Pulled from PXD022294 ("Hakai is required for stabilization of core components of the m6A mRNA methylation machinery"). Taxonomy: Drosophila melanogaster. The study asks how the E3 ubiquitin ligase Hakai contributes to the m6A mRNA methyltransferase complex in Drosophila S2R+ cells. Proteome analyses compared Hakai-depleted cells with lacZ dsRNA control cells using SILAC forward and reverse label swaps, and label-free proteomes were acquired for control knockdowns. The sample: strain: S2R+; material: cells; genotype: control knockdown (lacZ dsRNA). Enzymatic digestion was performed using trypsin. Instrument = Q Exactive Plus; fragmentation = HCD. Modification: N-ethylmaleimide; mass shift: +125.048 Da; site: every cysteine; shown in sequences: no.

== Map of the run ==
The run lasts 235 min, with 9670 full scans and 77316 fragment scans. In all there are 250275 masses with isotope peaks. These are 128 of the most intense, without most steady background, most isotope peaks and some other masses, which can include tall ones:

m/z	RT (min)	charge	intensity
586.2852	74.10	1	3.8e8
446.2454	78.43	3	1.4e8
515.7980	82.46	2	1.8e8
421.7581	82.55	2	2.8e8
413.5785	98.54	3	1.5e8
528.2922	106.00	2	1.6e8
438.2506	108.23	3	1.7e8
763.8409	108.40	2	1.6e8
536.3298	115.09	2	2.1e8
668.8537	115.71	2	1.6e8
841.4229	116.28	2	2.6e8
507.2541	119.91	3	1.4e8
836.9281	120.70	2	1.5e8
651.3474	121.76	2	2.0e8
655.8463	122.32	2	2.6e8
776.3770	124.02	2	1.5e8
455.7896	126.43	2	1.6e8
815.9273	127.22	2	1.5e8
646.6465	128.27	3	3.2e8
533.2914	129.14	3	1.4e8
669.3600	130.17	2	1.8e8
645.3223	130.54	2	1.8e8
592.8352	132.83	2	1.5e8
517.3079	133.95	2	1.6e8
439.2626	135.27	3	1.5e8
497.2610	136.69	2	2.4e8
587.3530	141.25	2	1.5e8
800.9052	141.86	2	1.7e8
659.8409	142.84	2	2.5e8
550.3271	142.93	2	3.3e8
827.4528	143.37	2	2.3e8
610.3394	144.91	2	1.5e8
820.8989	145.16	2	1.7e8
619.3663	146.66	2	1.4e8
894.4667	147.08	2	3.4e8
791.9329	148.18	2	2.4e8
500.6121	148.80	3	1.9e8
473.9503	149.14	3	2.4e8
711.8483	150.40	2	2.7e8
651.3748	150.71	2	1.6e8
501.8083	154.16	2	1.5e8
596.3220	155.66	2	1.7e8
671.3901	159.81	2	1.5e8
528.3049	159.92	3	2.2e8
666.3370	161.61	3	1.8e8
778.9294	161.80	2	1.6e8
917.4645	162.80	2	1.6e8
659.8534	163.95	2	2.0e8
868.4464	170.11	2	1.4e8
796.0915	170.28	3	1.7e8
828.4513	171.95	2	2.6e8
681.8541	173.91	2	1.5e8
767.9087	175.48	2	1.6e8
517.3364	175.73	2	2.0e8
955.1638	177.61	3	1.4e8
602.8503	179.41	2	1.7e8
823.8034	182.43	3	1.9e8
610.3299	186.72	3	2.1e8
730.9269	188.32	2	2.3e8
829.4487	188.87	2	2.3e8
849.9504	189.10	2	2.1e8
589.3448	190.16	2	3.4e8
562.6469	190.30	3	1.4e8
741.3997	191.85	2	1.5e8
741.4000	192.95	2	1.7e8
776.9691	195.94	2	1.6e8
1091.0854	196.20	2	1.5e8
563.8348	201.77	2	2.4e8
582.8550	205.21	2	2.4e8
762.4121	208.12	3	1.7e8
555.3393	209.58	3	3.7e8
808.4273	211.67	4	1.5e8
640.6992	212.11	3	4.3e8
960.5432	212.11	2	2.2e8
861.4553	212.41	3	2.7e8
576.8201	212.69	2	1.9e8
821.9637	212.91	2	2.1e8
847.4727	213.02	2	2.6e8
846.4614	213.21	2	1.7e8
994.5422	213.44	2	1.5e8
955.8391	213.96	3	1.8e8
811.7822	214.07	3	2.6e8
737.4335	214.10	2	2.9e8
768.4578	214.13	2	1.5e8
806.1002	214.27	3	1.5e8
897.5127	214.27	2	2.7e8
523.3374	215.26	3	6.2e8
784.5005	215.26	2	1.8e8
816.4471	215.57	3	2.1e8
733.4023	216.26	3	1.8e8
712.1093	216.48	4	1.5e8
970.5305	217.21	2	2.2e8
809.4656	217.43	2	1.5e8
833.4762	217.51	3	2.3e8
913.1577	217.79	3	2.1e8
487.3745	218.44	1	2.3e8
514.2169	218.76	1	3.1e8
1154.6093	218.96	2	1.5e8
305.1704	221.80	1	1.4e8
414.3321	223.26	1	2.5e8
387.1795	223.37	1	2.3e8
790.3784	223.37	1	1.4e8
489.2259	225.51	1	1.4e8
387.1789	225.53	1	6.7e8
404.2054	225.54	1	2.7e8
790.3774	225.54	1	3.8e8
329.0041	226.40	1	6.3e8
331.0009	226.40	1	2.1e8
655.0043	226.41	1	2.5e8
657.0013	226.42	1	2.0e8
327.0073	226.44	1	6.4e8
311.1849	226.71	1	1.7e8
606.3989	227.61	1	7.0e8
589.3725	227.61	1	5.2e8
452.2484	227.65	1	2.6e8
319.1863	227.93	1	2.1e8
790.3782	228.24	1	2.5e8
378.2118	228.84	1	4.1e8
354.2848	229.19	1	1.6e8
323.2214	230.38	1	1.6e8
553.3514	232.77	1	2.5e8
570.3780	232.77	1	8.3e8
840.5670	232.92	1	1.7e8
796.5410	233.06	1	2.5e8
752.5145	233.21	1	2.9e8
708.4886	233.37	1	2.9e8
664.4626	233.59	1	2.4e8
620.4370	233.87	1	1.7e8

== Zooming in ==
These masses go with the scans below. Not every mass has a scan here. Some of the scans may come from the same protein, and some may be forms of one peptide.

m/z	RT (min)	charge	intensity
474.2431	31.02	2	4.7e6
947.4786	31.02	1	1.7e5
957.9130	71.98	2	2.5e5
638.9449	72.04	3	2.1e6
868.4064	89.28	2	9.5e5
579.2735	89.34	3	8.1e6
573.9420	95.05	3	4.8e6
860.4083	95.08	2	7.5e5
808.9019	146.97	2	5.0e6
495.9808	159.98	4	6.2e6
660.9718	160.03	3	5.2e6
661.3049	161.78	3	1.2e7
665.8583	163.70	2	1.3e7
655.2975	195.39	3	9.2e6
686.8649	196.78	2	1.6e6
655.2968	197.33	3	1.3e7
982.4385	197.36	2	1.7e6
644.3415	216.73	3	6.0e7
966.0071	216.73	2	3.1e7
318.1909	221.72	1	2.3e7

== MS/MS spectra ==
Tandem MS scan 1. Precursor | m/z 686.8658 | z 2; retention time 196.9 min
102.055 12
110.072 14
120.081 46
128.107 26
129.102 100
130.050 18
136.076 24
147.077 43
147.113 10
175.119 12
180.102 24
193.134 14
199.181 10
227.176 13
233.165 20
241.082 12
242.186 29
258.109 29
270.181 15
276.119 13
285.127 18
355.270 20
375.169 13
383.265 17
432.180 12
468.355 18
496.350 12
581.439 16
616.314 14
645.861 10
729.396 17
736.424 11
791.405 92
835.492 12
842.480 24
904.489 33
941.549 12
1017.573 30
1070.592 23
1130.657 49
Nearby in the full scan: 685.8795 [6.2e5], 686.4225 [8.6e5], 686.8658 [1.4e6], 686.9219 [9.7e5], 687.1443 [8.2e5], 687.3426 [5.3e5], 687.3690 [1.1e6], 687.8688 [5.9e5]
Assignment: [Acetyl]-LM[Oxidation]EVIILQCK
Match confidence: 85%
Source protein: GH01576p (msk, Q86NK4)
Fragment ions: 102.055 Imm-E | 128.107 a1 | 129.102 y1-H2O | 147.113 y1 | 285.127 b2-H2O | 375.169 y2 | 432.180 b3 | 616.314 y4 | 729.396 y5 | 842.480 y6 | 941.549 y7 | 1070.592 y8

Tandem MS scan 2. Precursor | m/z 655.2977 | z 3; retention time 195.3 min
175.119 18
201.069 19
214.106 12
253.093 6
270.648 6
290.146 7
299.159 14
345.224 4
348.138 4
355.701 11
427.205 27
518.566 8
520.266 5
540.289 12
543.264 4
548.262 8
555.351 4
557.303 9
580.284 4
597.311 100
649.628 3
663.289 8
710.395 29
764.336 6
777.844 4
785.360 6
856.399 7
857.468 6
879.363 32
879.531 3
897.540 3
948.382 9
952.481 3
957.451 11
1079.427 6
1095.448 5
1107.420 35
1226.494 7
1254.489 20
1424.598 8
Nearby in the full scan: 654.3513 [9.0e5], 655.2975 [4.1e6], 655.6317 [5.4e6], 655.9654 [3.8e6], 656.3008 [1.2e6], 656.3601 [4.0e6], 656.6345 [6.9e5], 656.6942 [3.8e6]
Assignment: [Gln->pyro-Glu]-QWLHDTDCFLGIHDR
Match confidence: 99%
Source protein: GH01576p (msk, Q86NK4)
Fragment ions: 175.119 y1 | 214.106 y3(2+) | 253.093 internal HD | 270.648 y4(2+) | 290.146 y2 | 299.159 y5(2+) | 355.701 y6(2+) | 427.205 y3 | 518.566 y12(3+) | 520.266 a4 | 540.289 y4 | 543.264 y8(2+) | 548.262 b4 | 580.284 y5-NH3 | 597.311 y5 | 663.289 b5 | 710.395 y6 | 764.336 b6 | 857.468 y7 | 879.363 b7 | 1079.427 a8 | 1107.420 b8 | 1226.494 a9 | 1254.489 b9 | 1424.598 b11

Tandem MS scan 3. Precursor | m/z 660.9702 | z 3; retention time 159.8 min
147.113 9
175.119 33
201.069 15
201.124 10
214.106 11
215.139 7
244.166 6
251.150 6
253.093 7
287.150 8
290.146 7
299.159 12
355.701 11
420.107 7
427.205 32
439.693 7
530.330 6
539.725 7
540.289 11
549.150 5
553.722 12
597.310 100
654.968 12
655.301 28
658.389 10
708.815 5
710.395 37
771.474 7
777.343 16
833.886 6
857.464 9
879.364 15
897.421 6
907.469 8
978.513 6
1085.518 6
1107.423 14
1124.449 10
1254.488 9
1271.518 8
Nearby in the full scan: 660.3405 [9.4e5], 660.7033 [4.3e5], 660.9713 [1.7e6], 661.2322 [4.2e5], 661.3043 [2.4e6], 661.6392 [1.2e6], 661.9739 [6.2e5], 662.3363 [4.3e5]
Compared with scan 2, the neutral mass is about 17.02 Da heavier. Shared peaks include that scan's y3, y3(2+), y4, y5, y5(2+), y6, y6(2+) and y7. Moved by the same mass: scan 2's b8 to 1124.449, b9 to 1271.518.
Assignment: QWLHDTDCFLGIHDR
Match confidence: 99%
Source protein: GH01576p (msk, Q86NK4)
Fragment ions: 175.119 y1 | 214.106 y3(2+) | 251.150 internal LH | 253.093 internal HD | 287.150 a2 | 290.146 y2 | 299.159 y5(2+) | 355.701 y6(2+) | 427.205 y3 | 439.693 b7-H2O(2+) | 540.289 y4 | 553.722 b8-H2O(2+) | 597.310 y5 | 654.968 precursor-H2O(3+) | 655.301 precursor-NH3(3+) | 708.815 y11(2+) | 710.395 y6 | 777.343 y12(2+) | 833.886 y13(2+) | 857.464 y7 | 879.364 b7-NH3 | 1085.518 y8 | 1107.423 b8-NH3 | 1124.449 b8 | 1254.488 b9-NH3 | 1271.518 b9

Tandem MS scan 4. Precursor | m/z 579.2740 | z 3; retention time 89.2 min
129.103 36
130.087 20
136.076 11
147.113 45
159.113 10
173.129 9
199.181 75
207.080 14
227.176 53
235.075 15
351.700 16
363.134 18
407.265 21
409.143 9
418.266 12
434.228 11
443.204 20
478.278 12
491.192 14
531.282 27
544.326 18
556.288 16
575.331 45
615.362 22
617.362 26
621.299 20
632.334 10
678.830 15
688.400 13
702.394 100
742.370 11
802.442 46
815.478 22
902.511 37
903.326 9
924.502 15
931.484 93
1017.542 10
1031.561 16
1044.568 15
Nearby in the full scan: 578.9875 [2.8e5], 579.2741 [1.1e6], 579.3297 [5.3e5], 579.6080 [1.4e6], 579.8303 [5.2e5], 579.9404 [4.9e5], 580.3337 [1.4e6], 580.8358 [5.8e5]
Assignment: M[Oxidation]SQQNNDSISAHFIK
Match confidence: 99%
Source protein: GH01576p (msk, Q86NK4)
Fragment ions: 129.103 y1-H2O | 130.087 y1-NH3 | 147.113 y1 | 207.080 a2 | 235.075 b2 | 351.700 y6(2+) | 363.134 b3 | 407.265 y3 | 443.204 internal SAHF | 491.192 b4 | 544.326 y4 | 615.362 y5 | 678.830 y12-NH3(2+) | 702.394 y6 | 742.370 y13-H2O(2+) | 815.478 y7 | 902.511 y8 | 903.326 b8-H2O | 1017.542 y9

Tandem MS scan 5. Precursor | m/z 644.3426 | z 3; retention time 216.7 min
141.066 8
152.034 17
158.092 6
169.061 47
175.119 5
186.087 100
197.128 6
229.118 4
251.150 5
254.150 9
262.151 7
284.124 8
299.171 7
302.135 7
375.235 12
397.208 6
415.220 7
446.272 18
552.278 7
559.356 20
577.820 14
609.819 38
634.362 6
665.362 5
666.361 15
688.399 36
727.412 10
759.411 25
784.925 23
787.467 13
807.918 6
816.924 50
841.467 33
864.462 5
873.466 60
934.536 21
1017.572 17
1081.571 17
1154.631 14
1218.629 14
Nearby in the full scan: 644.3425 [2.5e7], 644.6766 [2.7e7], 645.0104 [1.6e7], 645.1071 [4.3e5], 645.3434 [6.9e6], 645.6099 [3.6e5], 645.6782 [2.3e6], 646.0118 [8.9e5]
Assignment: GQIDSVIHM[Oxidation]FVELALSR
Match confidence: 99%
Source protein: GH01576p (msk, Q86NK4)
Fragment ions: 158.092 a2 | 169.061 b2-NH3 | 175.119 y1 | 186.087 b2 | 229.118 internal ID | 251.150 internal IH | 262.151 y2 | 284.124 internal DSV-H2O | 299.171 b3 | 302.135 internal DSV | 375.235 y3 | 415.220 internal IDSV | 446.272 y4 | 559.356 y5 | 577.820 y10-CH4SO(2+) | 609.819 y10(2+) | 634.362 y11-CH4SO(2+) | 666.361 y11(2+) | 688.399 y6 | 727.412 y13-CH4SO(2+) | 759.411 y13(2+) | 784.925 y14-CH4SO(2+) | 787.467 y7 | 807.918 y14-H2O(2+) | 816.924 y14(2+) | 841.467 y15-CH4SO(2+) | 864.462 y15-H2O(2+) | 873.466 y15(2+) | 934.536 y8 | 1017.572 y9-CH4SO | 1081.571 y9 | 1154.631 y10-CH4SO | 1218.629 y10

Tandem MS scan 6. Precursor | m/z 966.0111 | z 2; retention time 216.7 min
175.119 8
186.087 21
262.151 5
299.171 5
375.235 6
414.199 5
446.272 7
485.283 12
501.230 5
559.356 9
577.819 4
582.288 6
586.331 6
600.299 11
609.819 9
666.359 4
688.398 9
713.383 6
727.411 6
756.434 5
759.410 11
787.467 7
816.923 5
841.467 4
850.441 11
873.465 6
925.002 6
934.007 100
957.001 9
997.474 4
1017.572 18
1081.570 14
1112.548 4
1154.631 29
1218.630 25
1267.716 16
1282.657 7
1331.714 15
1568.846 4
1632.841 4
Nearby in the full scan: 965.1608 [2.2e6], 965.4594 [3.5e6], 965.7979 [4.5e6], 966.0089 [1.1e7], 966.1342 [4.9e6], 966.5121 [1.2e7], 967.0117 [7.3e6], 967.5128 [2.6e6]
Same neutral mass as scan 5, at another charge and at about the same time. The peaks in common include scan 5's y7, y9, y10, y10(2+), y11(2+), y13(2+), y14(2+) and y15(2+).
Assignment: GQIDSVIHM[Oxidation]FVELALSR
Match confidence: 99%
Source protein: GH01576p (msk, Q86NK4)
Fragment ions: 175.119 y1 | 186.087 b2 | 262.151 y2 | 299.171 b3 | 375.235 y3 | 414.199 b4 | 446.272 y4 | 501.230 b5 | 559.356 y5 | 577.819 y10-CH4SO(2+) | 582.288 b6-H2O | 600.299 b6 | 609.819 y10(2+) | 666.359 y11(2+) | 688.398 y6 | 713.383 b7 | 727.411 y13-CH4SO(2+) | 759.410 y13(2+) | 787.467 y7 | 816.923 y14(2+) | 841.467 y15-CH4SO(2+) | 850.441 b8 | 873.465 y15(2+) | 934.007 precursor-CH4SO(2+) | 957.001 precursor-H2O(2+) | 997.474 b9 | 1017.572 y9-CH4SO | 1081.570 y9 | 1154.631 y10-CH4SO | 1218.630 y10 | 1267.716 y11-CH4SO | 1331.714 y11 | 1568.846 y14-CH4SO | 1632.841 y14

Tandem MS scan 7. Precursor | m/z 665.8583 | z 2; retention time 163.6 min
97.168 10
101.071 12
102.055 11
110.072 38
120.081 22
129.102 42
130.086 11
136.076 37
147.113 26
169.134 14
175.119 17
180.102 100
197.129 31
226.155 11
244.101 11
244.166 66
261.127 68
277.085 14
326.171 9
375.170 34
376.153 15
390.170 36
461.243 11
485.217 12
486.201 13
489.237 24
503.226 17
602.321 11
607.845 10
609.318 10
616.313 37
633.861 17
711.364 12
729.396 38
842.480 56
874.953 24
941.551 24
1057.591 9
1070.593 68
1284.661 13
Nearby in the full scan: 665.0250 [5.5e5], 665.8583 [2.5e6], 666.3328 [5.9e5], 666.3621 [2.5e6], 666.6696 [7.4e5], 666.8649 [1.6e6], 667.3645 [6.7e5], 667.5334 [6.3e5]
Compared with scan 1, this peptide measures about 42.02 Da lighter. Recurring here: that scan's y1, y2, y4, y5, y6, y7 and y8. Shifted by that mass: that scan's b3 to 390.170.
Assignment: LM[Oxidation]EVIILQCK
Match confidence: 99%
Source protein: GH01576p (msk, Q86NK4)
Fragment ions: 101.071 Imm-Q | 102.055 Imm-E | 129.102 y1-H2O | 130.086 y1-NH3 | 147.113 y1 | 197.129 b2-CH4SO | 261.127 b2 | 277.085 internal M[Oxidation]E | 326.171 b3-CH4SO | 375.170 y2 | 376.153 internal M[Oxidation]EV | 390.170 b3 | 461.243 a4 | 485.217 y3-H2O | 486.201 y3-NH3 | 489.237 b4 | 503.226 y3 | 602.321 b5 | 609.318 y9(2+) | 616.313 y4 | 633.861 precursor-CH4SO(2+) | 729.396 y5 | 842.480 y6 | 941.551 y7 | 1070.593 y8

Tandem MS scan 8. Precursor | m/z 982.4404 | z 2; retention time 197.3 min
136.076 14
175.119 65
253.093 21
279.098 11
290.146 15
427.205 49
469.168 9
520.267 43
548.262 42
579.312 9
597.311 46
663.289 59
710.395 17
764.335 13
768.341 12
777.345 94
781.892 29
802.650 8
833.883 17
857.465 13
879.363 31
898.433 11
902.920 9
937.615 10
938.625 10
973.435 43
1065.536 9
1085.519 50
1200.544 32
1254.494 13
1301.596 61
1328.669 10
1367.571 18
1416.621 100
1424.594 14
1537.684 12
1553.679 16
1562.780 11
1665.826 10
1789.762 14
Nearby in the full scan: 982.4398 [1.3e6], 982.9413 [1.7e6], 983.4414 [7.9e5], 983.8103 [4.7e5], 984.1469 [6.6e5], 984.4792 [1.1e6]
Same neutral mass as scan 2, at another charge, but 2 min later. The peaks in common include that scan's b9, b11, y1, y2, y3, y5, y6 and y7.
Assignment: [Gln->pyro-Glu]-QWLHDTDCFLGIHDR
Match confidence: 99%
Source protein: GH01576p (msk, Q86NK4)
Fragment ions: 175.119 y1 | 253.093 internal HD | 290.146 y2 | 427.205 y3 | 469.168 internal HDTD | 520.267 a4 | 548.262 b4 | 597.311 y5 | 663.289 b5 | 710.395 y6 | 764.335 b6 | 768.341 y12-H2O(2+) | 777.345 y12(2+) | 833.883 y13(2+) | 857.465 y7 | 879.363 b7 | 973.435 precursor-H2O(2+) | 1085.519 y8 | 1200.544 y9 | 1254.494 b9 | 1301.596 y10 | 1367.571 b10 | 1416.621 y11 | 1424.594 b11 | 1537.684 b12 | 1553.679 y12 | 1789.762 b14

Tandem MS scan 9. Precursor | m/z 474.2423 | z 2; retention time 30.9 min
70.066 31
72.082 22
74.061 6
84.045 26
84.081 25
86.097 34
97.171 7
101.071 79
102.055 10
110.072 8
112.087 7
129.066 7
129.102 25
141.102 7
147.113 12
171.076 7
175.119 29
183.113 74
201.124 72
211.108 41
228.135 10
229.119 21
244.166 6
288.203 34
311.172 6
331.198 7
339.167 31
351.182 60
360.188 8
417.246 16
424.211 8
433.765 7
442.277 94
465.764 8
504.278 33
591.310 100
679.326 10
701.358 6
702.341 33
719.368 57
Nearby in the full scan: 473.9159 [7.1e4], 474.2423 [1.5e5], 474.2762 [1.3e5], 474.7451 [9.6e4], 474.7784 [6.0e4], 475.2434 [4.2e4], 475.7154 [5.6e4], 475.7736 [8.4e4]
Assignment: EVQSSELR
Match confidence: 99%
Source protein: GH01576p (msk, Q86NK4)
Fragment ions: 72.082 Imm-V | 84.045 Imm-E-H2O | 86.097 Imm-L/I | 101.071 Imm-Q | 102.055 a1 | 112.087 Imm-R-NH3 | 175.119 y1 | 201.124 a2 | 211.108 b2-H2O | 228.135 internal VQ | 229.119 b2 | 288.203 y2 | 339.167 b3-H2O | 351.182 y6-H2O(2+) | 360.188 y6(2+) | 417.246 y3 | 504.278 y4 | 591.310 y5 | 701.358 y6-H2O | 702.341 y6-NH3 | 719.368 y6

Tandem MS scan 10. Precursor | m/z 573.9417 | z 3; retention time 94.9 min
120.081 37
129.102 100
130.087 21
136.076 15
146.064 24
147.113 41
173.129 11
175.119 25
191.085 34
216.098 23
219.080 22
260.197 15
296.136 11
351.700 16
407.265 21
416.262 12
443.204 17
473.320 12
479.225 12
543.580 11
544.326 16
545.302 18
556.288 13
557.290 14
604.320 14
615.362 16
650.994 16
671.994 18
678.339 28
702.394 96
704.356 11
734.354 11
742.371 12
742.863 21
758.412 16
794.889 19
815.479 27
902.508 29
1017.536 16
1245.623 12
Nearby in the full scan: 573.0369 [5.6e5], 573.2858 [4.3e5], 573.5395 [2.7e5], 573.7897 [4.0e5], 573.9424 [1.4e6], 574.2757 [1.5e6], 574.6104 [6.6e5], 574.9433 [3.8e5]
Compared with scan 4, this peptide measures about 16.00 Da lighter. Recurring here: that scan's y3, y4, y5, y6, y6(2+), y7, y8 and y9. Shifted by that mass: scan 4's b2 to 219.080.
Assignment: MSQQNNDSISAHFIK
Match confidence: 99%
Source protein: GH01576p (msk, Q86NK4)
Fragment ions: 120.081 Imm-F | 129.102 y1-H2O | 130.087 y1-NH3 | 147.113 y1 | 191.085 a2 | 216.098 internal SQ | 219.080 b2 | 260.197 y2 | 296.136 internal SAH | 351.700 y6(2+) | 407.265 y3 | 443.204 internal SAHF | 544.326 y4 | 557.290 y10-H2O(2+) | 615.362 y5 | 678.339 y12-H2O(2+) | 702.394 y6 | 742.371 y13-H2O(2+) | 742.863 y13-NH3(2+) | 794.889 y14(2+) | 815.479 y7 | 902.508 y8 | 1017.536 y9 | 1245.623 y11

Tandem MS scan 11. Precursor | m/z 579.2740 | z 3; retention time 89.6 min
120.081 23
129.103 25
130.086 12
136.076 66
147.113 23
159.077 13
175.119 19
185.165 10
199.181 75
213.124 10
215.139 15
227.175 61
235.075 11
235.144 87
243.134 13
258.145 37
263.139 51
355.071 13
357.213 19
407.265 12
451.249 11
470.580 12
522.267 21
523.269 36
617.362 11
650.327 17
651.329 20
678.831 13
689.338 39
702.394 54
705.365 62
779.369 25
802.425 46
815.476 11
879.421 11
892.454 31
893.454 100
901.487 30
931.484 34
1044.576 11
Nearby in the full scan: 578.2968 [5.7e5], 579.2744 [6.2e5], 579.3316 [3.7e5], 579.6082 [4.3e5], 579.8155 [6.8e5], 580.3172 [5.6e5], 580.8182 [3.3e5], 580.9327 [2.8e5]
The same precursor as scan 4 and at about the same time. Shared peaks include scan 4's b2, y1, y3, y6 and y7.
Assignment: M[Oxidation]SQQNNDSISAHFIK
Match confidence: 90%
Source protein: GH01576p (msk, Q86NK4)
Fragment ions: 120.081 Imm-F | 129.103 y1-H2O | 130.086 y1-NH3 | 147.113 y1 | 235.075 b2 | 407.265 y3 | 678.831 y12-NH3(2+) | 702.394 y6 | 815.476 y7

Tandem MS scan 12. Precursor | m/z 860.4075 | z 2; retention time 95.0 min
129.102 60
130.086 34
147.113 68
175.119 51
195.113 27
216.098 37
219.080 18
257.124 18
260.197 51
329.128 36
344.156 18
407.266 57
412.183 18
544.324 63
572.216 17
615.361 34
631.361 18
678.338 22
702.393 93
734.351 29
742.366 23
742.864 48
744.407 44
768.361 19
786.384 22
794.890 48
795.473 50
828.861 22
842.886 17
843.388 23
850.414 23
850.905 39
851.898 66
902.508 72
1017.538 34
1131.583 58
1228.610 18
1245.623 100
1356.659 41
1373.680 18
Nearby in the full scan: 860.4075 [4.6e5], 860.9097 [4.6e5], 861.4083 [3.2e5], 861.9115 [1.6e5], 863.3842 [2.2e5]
The same neutral mass as scan 10, at another charge and at about the same time. The peaks in common include scan 10's y3, y4, y5, y6, y8, y9, y11 and y14(2+).
Assignment: MSQQNNDSISAHFIK
Match confidence: 99%
Source protein: GH01576p (msk, Q86NK4)
Fragment ions: 129.102 y1-H2O | 130.086 y1-NH3 | 147.113 y1 | 216.098 internal SQ | 219.080 b2 | 257.124 internal QQ | 260.197 y2 | 329.128 b3-H2O | 344.156 internal SQQ | 407.266 y3 | 544.324 y4 | 572.216 b5-NH3 | 615.361 y5 | 678.338 y12-H2O(2+) | 702.393 y6 | 742.366 y13-H2O(2+) | 742.864 y13-NH3(2+) | 786.384 y14-NH3(2+) | 794.890 y14(2+) | 851.898 precursor-NH3(2+) | 902.508 y8 | 1017.538 y9 | 1131.583 y10 | 1245.623 y11 | 1356.659 y12-NH3 | 1373.680 y12

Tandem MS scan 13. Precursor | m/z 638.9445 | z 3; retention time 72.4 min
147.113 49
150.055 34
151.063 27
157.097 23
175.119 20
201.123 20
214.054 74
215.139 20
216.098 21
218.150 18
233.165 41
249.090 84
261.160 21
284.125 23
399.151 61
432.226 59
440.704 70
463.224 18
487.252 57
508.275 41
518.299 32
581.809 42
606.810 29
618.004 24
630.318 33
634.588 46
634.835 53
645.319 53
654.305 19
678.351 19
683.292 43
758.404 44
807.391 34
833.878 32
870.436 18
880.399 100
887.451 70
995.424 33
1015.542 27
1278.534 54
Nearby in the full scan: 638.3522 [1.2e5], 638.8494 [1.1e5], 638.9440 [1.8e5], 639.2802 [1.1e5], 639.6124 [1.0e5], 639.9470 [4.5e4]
Assignment: TM[Oxidation]LTSSPGEDPECHAAK
Match confidence: 99%
Source protein: GH01576p (msk, Q86NK4)
Fragment ions: 147.113 y1 | 201.123 y2-NH3 | 218.150 y2 | 249.090 b2 | 284.125 internal PGE | 399.151 internal PGED | 440.704 y7(2+) | 463.224 b4 | 654.305 y5 | 683.292 y12(2+) | 833.878 y15(2+) | 880.399 y7 | 995.424 y8 | 1278.534 y11

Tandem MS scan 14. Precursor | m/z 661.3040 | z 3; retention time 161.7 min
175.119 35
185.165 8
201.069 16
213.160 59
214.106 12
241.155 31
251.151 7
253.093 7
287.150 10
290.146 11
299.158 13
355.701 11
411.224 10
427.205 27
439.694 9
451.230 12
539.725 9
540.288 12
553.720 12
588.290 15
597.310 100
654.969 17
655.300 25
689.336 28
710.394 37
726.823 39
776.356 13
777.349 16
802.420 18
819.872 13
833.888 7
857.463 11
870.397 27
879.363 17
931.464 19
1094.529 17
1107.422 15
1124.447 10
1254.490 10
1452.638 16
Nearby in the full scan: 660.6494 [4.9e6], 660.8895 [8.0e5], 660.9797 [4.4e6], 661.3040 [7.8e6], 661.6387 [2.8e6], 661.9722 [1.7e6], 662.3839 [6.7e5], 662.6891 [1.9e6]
Assignment: QWLHDTDCFLGIHDR via the M+1 peak
Match confidence: 98%
Source protein: GH01576p (msk, Q86NK4)
Fragment ions: 175.119 y1 | 214.106 y3(2+) | 251.151 internal LH | 253.093 internal HD | 287.150 a2 | 290.146 y2 | 299.158 y5(2+) | 355.701 y6(2+) | 427.205 y3 | 439.694 b7-H2O(2+) | 540.288 y4 | 553.720 b8-H2O(2+) | 597.310 y5 | 654.969 precursor-H2O(3+) | 655.300 precursor-NH3(3+) | 710.394 y6 | 777.349 y12(2+) | 833.888 y13(2+) | 857.463 y7 | 879.363 b7-NH3 | 1107.422 b8-NH3 | 1124.447 b8 | 1254.490 b9-NH3

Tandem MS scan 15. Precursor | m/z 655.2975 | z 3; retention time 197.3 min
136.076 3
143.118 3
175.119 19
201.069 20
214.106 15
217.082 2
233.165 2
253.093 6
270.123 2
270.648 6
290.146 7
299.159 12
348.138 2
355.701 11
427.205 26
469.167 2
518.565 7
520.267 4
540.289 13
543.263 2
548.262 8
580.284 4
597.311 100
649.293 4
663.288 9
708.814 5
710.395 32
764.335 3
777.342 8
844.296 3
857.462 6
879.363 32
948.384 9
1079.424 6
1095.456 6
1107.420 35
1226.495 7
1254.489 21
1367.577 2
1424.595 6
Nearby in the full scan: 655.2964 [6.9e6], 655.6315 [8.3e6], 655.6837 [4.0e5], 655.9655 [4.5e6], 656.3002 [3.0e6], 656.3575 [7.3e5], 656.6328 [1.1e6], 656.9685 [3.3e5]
The same precursor as scan 2, but 2 min later. Recurring here: scan 2's y4(2+), y5, y5(2+), y6, y6(2+), y7, y8(2+) and y12(3+).
Assignment: [Gln->pyro-Glu]-QWLHDTDCFLGIHDR
Match confidence: 99%
Source protein: GH01576p (msk, Q86NK4)
Fragment ions: 175.119 y1 | 214.106 y3(2+) | 217.082 internal DT | 253.093 internal HD | 270.123 a2 | 270.648 y4(2+) | 290.146 y2 | 299.159 y5(2+) | 355.701 y6(2+) | 427.205 y3 | 469.167 internal HDTD | 518.565 y12(3+) | 520.267 a4 | 540.289 y4 | 543.263 y8(2+) | 548.262 b4 | 580.284 y5-NH3 | 597.311 y5 | 649.293 precursor-H2O(3+) | 663.288 b5 | 708.814 y11(2+) | 710.395 y6 | 764.335 b6 | 777.342 y12(2+) | 857.462 y7 | 879.363 b7 | 1079.424 a8 | 1107.420 b8 | 1226.495 a9 | 1254.489 b9 | 1367.577 b10 | 1424.595 b11

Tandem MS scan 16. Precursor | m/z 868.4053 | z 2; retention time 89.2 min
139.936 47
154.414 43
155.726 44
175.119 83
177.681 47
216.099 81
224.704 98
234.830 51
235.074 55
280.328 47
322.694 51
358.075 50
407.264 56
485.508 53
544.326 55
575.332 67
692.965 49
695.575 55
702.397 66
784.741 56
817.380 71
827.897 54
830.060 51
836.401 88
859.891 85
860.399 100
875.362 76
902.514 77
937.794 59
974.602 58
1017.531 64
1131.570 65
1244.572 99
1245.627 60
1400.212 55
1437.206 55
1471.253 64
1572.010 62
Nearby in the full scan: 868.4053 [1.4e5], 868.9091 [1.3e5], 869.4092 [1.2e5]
Same neutral mass as scan 4, at another charge and at about the same time. Shared peaks include scan 4's b2, y3, y4, y6, y8 and y9.
Assignment: M[Oxidation]SQQNNDSISAHFIK
Match confidence: 99%
Source protein: GH01576p (msk, Q86NK4)
Fragment ions: 235.074 b2 | 407.264 y3 | 544.326 y4 | 702.397 y6 | 859.891 precursor-NH3(2+) | 860.399 precursor-NH3(2+) 13C | 902.514 y8 | 1017.531 y9 | 1131.570 y10 | 1245.627 y11

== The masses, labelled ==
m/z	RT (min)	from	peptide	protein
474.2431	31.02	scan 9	EVQSSELR	msk
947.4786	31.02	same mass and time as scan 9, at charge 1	EVQSSELR	msk
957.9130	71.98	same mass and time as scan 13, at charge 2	TM[Oxidation]LTSSPGEDPECHAAK	msk
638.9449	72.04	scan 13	TM[Oxidation]LTSSPGEDPECHAAK	msk
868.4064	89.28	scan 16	M[Oxidation]SQQNNDSISAHFIK	msk
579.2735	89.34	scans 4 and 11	M[Oxidation]SQQNNDSISAHFIK	msk
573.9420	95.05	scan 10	MSQQNNDSISAHFIK	msk
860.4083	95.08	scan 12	MSQQNNDSISAHFIK	msk
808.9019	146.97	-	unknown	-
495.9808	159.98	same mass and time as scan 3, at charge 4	QWLHDTDCFLGIHDR	msk
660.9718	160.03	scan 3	QWLHDTDCFLGIHDR	msk
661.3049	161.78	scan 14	QWLHDTDCFLGIHDR via the M+1 peak	msk
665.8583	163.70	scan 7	LM[Oxidation]EVIILQCK	msk
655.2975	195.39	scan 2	[Gln->pyro-Glu]-QWLHDTDCFLGIHDR	msk
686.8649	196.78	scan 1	[Acetyl]-LM[Oxidation]EVIILQCK	msk
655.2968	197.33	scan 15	[Gln->pyro-Glu]-QWLHDTDCFLGIHDR	msk
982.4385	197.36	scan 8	[Gln->pyro-Glu]-QWLHDTDCFLGIHDR	msk
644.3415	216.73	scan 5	GQIDSVIHM[Oxidation]FVELALSR	msk
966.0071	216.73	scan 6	GQIDSVIHM[Oxidation]FVELALSR	msk
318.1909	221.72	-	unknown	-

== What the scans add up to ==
- Scans 1, 2, 3, 4, 5, 6, 7, 8, 9, 10, 11, 12, 13, 14, 15 and 16: 6 peptides of GH01576p (msk, Q86NK4). These scans cover residues 723-766, 770-777 and 802-831 of its 1049 residues.